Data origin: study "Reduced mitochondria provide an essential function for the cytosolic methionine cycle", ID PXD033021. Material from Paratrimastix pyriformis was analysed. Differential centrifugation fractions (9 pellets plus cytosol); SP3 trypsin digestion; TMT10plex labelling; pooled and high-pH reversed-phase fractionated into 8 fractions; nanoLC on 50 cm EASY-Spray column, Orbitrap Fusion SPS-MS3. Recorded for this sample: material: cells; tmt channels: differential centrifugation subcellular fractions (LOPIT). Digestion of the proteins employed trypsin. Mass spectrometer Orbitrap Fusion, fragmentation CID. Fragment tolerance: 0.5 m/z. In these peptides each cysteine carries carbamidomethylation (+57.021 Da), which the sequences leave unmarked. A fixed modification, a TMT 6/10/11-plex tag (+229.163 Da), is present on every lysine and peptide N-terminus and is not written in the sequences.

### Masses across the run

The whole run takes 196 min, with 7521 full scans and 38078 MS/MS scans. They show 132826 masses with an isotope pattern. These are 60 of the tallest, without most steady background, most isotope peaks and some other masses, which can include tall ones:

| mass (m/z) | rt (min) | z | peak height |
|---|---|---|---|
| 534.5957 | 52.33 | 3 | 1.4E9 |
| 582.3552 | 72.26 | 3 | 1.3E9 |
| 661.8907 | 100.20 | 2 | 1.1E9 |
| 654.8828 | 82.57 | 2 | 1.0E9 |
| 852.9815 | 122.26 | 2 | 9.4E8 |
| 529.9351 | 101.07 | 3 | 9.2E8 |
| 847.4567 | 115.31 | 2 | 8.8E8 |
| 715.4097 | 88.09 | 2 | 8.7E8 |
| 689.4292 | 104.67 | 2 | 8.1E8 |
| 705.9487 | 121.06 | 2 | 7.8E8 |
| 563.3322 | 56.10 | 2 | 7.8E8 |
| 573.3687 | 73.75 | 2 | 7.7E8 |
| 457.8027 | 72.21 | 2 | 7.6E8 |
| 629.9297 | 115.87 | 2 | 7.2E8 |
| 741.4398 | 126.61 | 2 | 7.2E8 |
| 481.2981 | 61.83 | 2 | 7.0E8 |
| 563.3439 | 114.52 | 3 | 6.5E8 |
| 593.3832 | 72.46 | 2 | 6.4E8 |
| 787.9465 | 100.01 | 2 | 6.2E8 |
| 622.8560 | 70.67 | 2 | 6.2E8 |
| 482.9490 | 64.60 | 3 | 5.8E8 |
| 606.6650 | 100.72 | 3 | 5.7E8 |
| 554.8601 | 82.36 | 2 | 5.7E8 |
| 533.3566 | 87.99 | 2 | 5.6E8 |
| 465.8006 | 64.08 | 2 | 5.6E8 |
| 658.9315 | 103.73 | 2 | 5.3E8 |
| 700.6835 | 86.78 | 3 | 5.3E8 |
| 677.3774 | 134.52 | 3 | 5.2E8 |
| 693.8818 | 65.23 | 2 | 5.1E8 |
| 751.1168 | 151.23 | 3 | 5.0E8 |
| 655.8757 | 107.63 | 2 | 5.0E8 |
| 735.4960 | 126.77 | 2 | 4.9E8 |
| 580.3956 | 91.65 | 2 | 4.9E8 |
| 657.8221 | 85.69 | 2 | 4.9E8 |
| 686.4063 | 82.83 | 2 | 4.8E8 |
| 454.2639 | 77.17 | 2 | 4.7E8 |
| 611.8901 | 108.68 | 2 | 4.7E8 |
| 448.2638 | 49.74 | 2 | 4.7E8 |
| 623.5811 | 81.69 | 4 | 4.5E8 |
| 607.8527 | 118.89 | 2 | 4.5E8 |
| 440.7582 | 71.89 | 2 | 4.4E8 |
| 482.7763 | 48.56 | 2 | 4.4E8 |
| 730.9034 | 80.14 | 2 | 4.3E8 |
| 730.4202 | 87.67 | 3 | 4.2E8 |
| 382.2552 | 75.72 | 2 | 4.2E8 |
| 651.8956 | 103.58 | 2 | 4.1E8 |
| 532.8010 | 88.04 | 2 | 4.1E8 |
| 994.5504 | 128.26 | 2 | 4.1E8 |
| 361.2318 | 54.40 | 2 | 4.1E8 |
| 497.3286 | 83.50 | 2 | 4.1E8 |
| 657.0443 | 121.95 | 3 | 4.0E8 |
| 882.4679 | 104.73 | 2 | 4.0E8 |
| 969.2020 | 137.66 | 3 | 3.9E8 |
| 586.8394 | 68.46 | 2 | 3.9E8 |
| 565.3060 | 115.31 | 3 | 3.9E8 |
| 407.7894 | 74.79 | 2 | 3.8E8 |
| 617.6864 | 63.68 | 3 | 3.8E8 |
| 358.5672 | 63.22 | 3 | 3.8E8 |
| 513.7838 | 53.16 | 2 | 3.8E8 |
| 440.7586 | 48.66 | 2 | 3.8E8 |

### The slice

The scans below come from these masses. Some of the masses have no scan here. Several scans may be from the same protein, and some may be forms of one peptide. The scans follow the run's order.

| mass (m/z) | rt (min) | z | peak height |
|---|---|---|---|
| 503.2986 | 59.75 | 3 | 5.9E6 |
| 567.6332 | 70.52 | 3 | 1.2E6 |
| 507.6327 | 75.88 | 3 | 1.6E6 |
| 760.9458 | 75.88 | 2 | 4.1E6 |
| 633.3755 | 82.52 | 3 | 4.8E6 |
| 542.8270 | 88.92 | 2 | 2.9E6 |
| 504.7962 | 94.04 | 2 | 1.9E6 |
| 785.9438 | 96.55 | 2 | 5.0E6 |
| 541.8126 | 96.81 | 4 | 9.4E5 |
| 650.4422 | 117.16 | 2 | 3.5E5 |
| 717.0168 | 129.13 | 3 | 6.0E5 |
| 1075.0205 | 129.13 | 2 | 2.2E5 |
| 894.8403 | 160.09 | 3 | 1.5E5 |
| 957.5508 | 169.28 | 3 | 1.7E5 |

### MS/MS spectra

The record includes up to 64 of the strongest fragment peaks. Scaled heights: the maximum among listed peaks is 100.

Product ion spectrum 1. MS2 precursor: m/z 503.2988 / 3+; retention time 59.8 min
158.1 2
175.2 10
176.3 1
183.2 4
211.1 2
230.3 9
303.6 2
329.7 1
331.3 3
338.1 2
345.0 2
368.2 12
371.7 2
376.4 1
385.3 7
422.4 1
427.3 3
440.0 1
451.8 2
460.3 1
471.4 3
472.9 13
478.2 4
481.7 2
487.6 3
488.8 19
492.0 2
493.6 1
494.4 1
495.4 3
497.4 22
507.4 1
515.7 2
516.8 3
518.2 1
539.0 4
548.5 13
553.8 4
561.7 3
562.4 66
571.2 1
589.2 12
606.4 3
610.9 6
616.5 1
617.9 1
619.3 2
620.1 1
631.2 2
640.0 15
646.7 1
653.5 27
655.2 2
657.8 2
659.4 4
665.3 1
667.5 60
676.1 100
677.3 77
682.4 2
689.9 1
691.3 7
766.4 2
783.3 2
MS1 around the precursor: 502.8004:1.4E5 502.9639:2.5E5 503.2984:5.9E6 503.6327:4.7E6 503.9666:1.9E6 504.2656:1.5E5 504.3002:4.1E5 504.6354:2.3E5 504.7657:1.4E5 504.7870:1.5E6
Leading candidate: TFQCKPIR, 0.98
Source protein: Methionine aminopeptidase 2 (PAPYR_4890, A0ABQ8UIP8)
Assignments: 175.2 is y1 | 331.3 is b1 | 368.2 is y3-NH3 | 385.3 is y3 | 451.8 is y5++ | 478.2 is b2 | 497.4 is precursor-H2O+++ | 562.4 is b5++ | 589.2 is y7++ or b3-NH3 | 606.4 is b3 | 610.9 is b6++ | 667.5 is b7++

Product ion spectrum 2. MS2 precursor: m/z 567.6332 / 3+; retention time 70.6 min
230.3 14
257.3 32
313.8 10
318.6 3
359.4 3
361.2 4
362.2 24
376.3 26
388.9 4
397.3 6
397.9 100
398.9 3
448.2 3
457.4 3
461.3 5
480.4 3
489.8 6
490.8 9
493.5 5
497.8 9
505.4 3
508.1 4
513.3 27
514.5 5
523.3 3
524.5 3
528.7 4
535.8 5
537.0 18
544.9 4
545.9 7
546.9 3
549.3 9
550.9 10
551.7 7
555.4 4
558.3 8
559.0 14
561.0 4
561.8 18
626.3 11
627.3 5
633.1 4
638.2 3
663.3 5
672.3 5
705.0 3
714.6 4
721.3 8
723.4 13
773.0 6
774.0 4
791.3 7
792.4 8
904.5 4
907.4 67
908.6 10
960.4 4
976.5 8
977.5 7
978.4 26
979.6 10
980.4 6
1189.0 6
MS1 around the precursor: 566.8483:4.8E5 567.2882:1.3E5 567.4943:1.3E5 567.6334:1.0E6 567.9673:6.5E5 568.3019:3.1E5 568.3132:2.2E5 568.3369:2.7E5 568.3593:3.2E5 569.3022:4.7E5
Leading candidate: ACMEADAPLHK, 0.99
Source protein: SET and MYND domain-containing protein (PAPYR_6609, A0ABQ8UEY2)
Assignments: 257.3 is y2++ | 313.8 is y3++ | 362.2 is y4++ | 376.3 is y1 | 397.9 is y5++ | 461.3 is b2 | 489.8 is b7++ | 490.8 is y7++ | 513.3 is y2 | 514.5 is y2 iso1 | 555.4 is y8++ | 561.8 is precursor-H2O+++ | 626.3 is y3 | 627.3 is y3 iso1 | 663.3 is b10++ | 721.3 is b4 | 723.4 is y4 | 792.4 is b5 | 907.4 is b6 | 960.4 is b7-H2O | 978.4 is b7 | 979.6 is b7 iso1

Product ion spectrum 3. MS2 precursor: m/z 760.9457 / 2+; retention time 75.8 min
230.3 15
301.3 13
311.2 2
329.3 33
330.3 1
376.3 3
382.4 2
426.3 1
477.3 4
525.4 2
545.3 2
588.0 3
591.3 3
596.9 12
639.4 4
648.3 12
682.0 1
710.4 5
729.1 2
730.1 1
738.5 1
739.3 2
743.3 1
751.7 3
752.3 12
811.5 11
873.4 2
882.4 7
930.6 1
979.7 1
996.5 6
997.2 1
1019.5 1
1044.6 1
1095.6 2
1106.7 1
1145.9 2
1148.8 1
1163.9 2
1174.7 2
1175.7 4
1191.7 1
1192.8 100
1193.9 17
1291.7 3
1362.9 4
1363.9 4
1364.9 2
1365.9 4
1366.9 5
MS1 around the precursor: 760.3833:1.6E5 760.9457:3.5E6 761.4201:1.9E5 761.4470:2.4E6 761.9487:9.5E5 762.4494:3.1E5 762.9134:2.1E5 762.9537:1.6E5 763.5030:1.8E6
Leading candidate: VPVNAYGNTK, 0.99
Source protein: UDP-glucose 4-epimerase (PAPYR_701, A0ABQ8UY48)
Assignments: 301.3 is a1 | 329.3 is b1 | 376.3 is y1 | 426.3 is b2 | 477.3 is y2 | 525.4 is b3 | 588.0 is y9-H2O++ | 591.3 is y3 | 596.9 is y9++ | 639.4 is b4 | 648.3 is y4 | 710.4 is b5 | 811.5 is y5 | 873.4 is b6 | 882.4 is y6 | 930.6 is b7 | 996.5 is y7 | 1095.6 is y8 | 1175.7 is y9-NH3 | 1192.8 is y9 | 1193.9 is y9 iso1

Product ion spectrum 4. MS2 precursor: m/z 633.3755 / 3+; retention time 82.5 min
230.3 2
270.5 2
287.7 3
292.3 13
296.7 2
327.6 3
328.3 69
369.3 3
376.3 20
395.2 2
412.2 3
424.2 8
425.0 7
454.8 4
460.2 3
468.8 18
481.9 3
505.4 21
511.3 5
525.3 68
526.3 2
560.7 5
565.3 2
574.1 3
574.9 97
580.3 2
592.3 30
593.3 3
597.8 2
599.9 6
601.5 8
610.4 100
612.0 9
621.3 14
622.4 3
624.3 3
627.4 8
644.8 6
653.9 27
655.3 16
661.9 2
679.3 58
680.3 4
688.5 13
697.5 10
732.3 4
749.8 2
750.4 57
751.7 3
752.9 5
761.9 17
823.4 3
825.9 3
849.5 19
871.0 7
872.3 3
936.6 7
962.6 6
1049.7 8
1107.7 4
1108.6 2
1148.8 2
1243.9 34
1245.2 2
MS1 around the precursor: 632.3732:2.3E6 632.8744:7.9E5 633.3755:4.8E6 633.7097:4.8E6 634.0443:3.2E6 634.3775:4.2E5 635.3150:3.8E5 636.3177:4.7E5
Leading candidate: RPGDPALLVASSEK, 0.99
Source protein: UDP-glucose 4-epimerase (PAPYR_701, A0ABQ8UY48)
Assignments: 296.7 is y3++ | 328.3 is b4++ | 376.3 is y1 | 468.8 is b7++ | 481.9 is y7++ | 505.4 is y2 | 525.3 is b8++ | 574.9 is b9++ | 592.3 is y3 | 593.3 is y3 iso1 | 610.4 is b10++ | 653.9 is b11++ | 655.3 is b4 | 679.3 is y4 | 680.3 is y4 iso1 | 688.5 is b12-H2O++ | 697.5 is b12++ | 750.4 is y5 | 761.9 is b13++ | 823.4 is b6 | 849.5 is y6 | 936.6 is b7 | 962.6 is y7 | 1049.7 is b8 | 1148.8 is b9 | 1243.9 is y10

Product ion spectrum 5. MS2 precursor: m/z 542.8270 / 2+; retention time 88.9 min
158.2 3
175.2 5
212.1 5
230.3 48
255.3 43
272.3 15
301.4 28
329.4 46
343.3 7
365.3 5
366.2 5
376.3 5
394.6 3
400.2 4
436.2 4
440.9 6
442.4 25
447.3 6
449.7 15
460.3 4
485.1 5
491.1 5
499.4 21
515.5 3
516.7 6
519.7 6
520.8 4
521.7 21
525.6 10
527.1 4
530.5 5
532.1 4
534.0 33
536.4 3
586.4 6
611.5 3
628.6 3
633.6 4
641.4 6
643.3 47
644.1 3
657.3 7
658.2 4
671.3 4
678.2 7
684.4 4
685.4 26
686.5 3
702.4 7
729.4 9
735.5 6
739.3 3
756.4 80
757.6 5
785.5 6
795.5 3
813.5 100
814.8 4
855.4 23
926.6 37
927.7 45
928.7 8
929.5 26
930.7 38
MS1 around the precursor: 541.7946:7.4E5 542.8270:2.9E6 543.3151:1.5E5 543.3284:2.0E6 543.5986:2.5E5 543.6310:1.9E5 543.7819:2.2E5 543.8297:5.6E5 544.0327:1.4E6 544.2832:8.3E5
Leading candidate: VLGWQPR, 0.99
Source protein: UDP-glucose 4-epimerase (PAPYR_701, A0ABQ8UY48)
Assignments: 175.2 is y1 | 272.3 is y2 | 301.4 is a1 | 329.4 is b1 | 400.2 is y3 | 442.4 is b2 | 499.4 is b3 | 534.0 is precursor-H2O++ | 586.4 is y4 | 643.3 is y5 | 644.1 is y5 iso1 | 685.4 is b4 | 686.5 is b4 iso1 | 756.4 is y6 | 785.5 is a5 | 795.5 is b5-H2O | 813.5 is b5

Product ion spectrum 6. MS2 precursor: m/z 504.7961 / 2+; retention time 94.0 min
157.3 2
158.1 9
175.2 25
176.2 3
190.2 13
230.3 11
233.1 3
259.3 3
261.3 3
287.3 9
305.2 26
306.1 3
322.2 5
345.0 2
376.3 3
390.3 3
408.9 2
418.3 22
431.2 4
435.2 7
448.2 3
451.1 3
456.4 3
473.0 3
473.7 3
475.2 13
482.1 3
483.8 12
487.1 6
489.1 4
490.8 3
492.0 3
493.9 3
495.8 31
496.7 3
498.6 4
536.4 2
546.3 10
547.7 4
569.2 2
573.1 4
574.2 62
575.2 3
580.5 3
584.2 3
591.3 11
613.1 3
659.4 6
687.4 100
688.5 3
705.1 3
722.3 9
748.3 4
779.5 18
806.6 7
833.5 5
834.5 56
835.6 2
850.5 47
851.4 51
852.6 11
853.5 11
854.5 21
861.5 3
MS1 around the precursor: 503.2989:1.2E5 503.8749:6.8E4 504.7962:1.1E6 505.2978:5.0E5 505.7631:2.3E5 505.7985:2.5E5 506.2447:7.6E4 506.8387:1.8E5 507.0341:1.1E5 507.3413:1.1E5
Leading candidate: GMGVLFR, 0.99
Source protein: UDP-glucose 4-epimerase (PAPYR_701, A0ABQ8UY48)
Assignments: 158.1 is y1-NH3 | 175.2 is y1 | 259.3 is a1 | 287.3 is b1 | 305.2 is y2-NH3 | 322.2 is y2 | 390.3 is a2 | 418.3 is b2 | 435.2 is y3 | 475.2 is b3 | 495.8 is precursor-H2O++ | 546.3 is a4 | 574.2 is b4 | 575.2 is b4 iso1 | 591.3 is y5 | 687.4 is b5 | 688.5 is b5 iso1 | 722.3 is y6 | 834.5 is b6 | 835.6 is b6 iso1

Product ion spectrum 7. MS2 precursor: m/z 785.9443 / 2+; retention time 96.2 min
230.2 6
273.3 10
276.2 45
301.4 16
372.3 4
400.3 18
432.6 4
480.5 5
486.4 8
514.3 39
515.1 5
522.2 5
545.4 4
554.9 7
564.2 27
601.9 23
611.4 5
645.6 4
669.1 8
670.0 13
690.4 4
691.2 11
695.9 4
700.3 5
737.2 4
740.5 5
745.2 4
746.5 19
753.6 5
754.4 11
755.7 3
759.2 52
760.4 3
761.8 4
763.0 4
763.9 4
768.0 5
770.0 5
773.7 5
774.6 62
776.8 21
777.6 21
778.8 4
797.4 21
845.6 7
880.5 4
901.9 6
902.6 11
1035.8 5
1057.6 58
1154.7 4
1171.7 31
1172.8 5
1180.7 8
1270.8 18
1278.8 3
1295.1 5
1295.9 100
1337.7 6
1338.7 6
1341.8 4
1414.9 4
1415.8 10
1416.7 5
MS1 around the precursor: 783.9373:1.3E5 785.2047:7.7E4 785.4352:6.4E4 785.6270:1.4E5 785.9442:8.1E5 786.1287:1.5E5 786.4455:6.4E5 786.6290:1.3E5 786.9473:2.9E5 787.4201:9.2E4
Leading candidate: AVNPYPPLVDTR, 0.99
Source protein: Methionine aminopeptidase 2 (PAPYR_4890, A0ABQ8UIP8)
Assignments: 273.3 is a1 | 276.2 is y2 | 301.4 is b1 | 372.3 is a2 | 400.3 is b2 | 486.4 is a3 | 514.3 is b3 | 515.1 is b3 iso1 | 611.4 is b4 | 700.3 is y6 | 746.5 is a5 | 774.6 is b5 | 776.8 is precursor-H2O++ | 797.4 is y7 | 1057.6 is y9 | 1154.7 is y10-NH3 | 1171.7 is y10 | 1172.8 is y10 iso1 | 1180.7 is b9 | 1270.8 is y11 | 1278.8 is b10-NH3 | 1295.9 is b10

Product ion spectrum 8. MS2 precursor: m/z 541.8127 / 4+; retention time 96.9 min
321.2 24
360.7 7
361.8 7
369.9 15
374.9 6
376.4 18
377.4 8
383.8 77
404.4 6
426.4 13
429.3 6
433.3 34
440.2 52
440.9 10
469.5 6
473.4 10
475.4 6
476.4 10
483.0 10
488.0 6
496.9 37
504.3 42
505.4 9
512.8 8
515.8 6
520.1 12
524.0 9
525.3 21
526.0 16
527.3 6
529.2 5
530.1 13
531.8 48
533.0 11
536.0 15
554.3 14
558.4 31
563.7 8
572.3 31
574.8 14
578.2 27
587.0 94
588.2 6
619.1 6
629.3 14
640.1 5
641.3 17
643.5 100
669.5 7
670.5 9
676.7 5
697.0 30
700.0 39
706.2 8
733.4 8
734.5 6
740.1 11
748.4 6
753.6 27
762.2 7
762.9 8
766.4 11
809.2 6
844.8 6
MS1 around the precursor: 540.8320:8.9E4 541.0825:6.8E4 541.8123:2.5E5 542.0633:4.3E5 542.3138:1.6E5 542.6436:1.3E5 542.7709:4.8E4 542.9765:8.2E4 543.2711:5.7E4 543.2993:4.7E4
Leading candidate: NLN(+0.98)GHLLGPYTIHAGK, 0.80; or N(+0.98)LNGHLLGPYTIHAGK, 0.15
These differ only in where the modification sits.
Source protein: Methionine aminopeptidase 2 (PAPYR_4890, A0ABQ8UIP8)
Assignments (first sequence): 321.2 is y4++ | 376.4 is y1 | 383.8 is b5++ | 433.3 is y2 | 440.2 is b6++ or b2-NH3 | 496.9 is b7++ | 504.3 is y3 | 505.4 is y3 iso1 | 512.8 is y12+++ | 525.3 is b8++ | 531.8 is y13+++ | 554.3 is b3-H2O or b13+++ | 558.4 is y8++ | 572.3 is b3 | 587.0 is y9++ | 629.3 is b4 | 641.3 is y4 | 643.5 is y10++ | 697.0 is b11-H2O++ | 700.0 is y11++ | 706.2 is b11++ | 748.4 is b5-H2O | 753.6 is b12-H2O++ | 766.4 is b5

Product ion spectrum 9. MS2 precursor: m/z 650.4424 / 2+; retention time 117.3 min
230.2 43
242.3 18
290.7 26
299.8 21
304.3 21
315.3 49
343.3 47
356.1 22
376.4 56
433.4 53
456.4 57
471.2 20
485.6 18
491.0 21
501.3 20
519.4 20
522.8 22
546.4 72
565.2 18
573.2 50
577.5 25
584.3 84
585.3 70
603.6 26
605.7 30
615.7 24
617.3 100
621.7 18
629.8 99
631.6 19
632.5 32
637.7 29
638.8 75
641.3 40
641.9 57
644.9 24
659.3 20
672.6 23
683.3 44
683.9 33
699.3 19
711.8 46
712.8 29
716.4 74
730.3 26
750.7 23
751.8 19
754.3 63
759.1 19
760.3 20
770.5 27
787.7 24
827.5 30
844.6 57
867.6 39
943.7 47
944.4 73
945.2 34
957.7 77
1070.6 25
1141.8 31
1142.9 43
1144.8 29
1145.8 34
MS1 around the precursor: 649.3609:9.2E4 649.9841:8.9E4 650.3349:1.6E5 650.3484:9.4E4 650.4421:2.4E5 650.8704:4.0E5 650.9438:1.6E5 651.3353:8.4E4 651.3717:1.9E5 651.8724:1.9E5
Leading candidate: ILQVALGK, 0.99
Source protein: UDP-glucose 4-epimerase (PAPYR_701, A0ABQ8UY48)
Assignments: 315.3 is a1 | 343.3 is b1 | 376.4 is y1 | 433.4 is y2 | 456.4 is b2 | 546.4 is y3 | 584.3 is b3 | 617.3 is y4 | 641.9 is precursor-H2O++ | 716.4 is y5 | 844.6 is y6 | 867.6 is b6 | 957.7 is y7

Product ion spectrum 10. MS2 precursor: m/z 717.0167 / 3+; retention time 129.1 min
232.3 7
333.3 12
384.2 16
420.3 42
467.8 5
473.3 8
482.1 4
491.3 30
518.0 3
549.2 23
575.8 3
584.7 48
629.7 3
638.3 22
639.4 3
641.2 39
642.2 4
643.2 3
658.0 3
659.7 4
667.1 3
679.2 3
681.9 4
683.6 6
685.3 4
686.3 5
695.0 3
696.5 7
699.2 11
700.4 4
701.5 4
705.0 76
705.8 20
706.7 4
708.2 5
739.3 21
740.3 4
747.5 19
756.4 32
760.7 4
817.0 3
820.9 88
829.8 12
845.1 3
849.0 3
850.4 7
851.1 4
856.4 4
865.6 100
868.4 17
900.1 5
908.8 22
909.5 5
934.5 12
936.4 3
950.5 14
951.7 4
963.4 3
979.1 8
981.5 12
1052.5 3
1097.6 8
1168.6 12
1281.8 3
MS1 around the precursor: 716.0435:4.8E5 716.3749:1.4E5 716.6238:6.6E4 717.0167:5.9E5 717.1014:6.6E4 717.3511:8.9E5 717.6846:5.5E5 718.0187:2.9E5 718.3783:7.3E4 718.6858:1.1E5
Leading candidate: M(+15.99)EEGELYAIETFASTGR, 0.99
Source protein: Methionine aminopeptidase 2 (PAPYR_4890, A0ABQ8UIP8)
Assignments: 232.3 is y2 | 333.3 is y3 | 420.3 is y4 | 473.3 is y5-H2O | 491.3 is y5 or y9++ | 549.2 is b7++ | 584.7 is b8++ | 638.3 is y6 | 639.4 is y6 iso1 | 641.2 is b9++ | 739.3 is y7 | 740.3 is y7 iso1 | 747.5 is b11-H2O++ | 756.4 is b11++ | 820.9 is b12-H2O++ | 829.8 is b12++ | 865.6 is b13++ | 868.4 is y8 | 908.8 is b14++ | 934.5 is b6 | 950.5 is b15-H2O++ | 979.1 is b16-H2O++ | 981.5 is y9 | 1052.5 is y10 | 1097.6 is b7 | 1168.6 is b8

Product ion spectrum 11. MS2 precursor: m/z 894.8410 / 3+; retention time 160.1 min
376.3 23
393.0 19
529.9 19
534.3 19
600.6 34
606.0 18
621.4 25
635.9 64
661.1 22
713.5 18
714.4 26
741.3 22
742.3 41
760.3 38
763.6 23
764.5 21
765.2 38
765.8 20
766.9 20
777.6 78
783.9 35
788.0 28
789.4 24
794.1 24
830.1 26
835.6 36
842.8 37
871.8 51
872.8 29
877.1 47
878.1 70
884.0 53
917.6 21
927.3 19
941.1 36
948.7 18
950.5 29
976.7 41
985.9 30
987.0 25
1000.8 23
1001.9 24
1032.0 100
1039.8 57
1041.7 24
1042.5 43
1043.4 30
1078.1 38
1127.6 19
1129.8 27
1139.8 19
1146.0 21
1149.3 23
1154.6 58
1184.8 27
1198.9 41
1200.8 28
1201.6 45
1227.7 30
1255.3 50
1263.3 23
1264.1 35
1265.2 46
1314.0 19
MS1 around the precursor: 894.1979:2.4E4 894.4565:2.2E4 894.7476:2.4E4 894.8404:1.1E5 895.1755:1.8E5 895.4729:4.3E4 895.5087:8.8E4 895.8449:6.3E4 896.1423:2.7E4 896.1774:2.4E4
Leading candidate: YLDRPPLGEVLAEESALAVAALR, 0.99
Source protein: Ethanolamine ammonia-lyase heavy chain (PAPYR_5384, A0ABQ8UMZ9)
Assignments: 393.0 is y8++ | 600.6 is y6 | 621.4 is b3 | 635.9 is b9++ | 713.5 is y7 | 742.3 is b11++ | 777.6 is b4 or b12++ | 871.8 is y9 | 872.8 is y9 iso1 | 950.5 is b15++ | 985.9 is b16++ | 1000.8 is y10 | 1032.0 is y20++ | 1042.5 is b17++ | 1127.6 is b19++ | 1129.8 is y11 | 1146.0 is y22++ | 1200.8 is y12 | 1314.0 is y13

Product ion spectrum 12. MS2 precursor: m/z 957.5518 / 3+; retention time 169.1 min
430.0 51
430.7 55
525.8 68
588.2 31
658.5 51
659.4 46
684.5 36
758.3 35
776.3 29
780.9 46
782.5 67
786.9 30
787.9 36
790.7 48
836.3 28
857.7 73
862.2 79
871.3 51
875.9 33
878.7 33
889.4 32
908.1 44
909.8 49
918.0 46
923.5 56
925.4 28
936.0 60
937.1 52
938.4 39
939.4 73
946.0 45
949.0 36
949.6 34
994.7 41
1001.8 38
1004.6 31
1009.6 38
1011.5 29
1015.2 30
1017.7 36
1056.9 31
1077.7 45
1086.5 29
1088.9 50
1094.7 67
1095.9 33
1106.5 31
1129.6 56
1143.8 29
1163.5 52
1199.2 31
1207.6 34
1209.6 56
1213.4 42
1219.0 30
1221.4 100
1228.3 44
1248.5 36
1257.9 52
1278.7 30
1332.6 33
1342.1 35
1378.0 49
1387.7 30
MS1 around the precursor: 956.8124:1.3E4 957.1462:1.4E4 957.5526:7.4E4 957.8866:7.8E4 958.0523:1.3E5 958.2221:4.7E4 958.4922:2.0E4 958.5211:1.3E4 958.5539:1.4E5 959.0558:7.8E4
Leading candidate: SLPPPDQLGTLEDALGGAIHALVK, 0.90
Source protein: Uncharacterized protein (PAPYR_1039, A0ABQ8UXB4)
Assignments: 588.2 is y3 | 776.3 is y21-H2O+++ | 836.3 is b6 | 909.8 is y6 | 946.0 is b17++ | 1077.7 is b8 | 1094.7 is y9 | 1095.9 is y9 iso1 | 1106.5 is b20++ | 1207.6 is y10 | 1221.4 is y22++ | 1248.5 is b23++ | 1278.7 is y11

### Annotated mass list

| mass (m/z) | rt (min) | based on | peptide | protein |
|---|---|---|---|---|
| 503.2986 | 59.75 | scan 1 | TFQCKPIR | Methionine aminopeptidase 2 (A0ABQ8UIP8) |
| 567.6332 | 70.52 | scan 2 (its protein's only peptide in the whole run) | ACMEADAPLHK | SET and MYND domain-containing protein (A0ABQ8UEY2) (rests on one peptide) |
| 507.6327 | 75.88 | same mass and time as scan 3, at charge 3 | VPVNAYGNTK | UDP-glucose 4-epimerase (A0ABQ8UY48) |
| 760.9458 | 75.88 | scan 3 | VPVNAYGNTK | UDP-glucose 4-epimerase (A0ABQ8UY48) |
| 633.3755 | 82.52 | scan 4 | RPGDPALLVASSEK | UDP-glucose 4-epimerase (A0ABQ8UY48) |
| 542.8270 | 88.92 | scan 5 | VLGWQPR | UDP-glucose 4-epimerase (A0ABQ8UY48) |
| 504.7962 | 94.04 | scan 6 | GMGVLFR | UDP-glucose 4-epimerase (A0ABQ8UY48) |
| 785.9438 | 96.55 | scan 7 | AVNPYPPLVDTR | Methionine aminopeptidase 2 (A0ABQ8UIP8) |
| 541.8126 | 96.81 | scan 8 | NLN(+0.98)GHLLGPYTIHAGK (site uncertain) | Methionine aminopeptidase 2 (A0ABQ8UIP8) |
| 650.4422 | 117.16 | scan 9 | ILQVALGK | UDP-glucose 4-epimerase (A0ABQ8UY48) |
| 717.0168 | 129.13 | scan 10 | M(+15.99)EEGELYAIETFASTGR | Methionine aminopeptidase 2 (A0ABQ8UIP8) |
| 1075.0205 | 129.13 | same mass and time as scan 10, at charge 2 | M(+15.99)EEGELYAIETFASTGR | Methionine aminopeptidase 2 (A0ABQ8UIP8) |
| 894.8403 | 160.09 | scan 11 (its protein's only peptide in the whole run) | YLDRPPLGEVLAEESALAVAALR | Ethanolamine ammonia-lyase heavy chain (A0ABQ8UMZ9) (rests on one peptide) |
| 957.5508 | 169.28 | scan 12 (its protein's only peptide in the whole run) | SLPPPDQLGTLEDALGGAIHALVK | Uncharacterized protein (A0ABQ8UXB4) (rests on one peptide) |

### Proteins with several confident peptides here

- Scans 1, 7, 8 and 10: 4 peptides of Methionine aminopeptidase 2 (PAPYR_4890, A0ABQ8UIP8). These scans cover residues 315-338, 353-369 and 438-449 of its 476 residues.
- Scans 3, 4, 5, 6 and 9: 5 peptides of UDP-glucose 4-epimerase (PAPYR_701, A0ABQ8UY48). These scans cover residues 253-259, 711-720, 769-776, 882-895 and 899-905 of its 932 residues.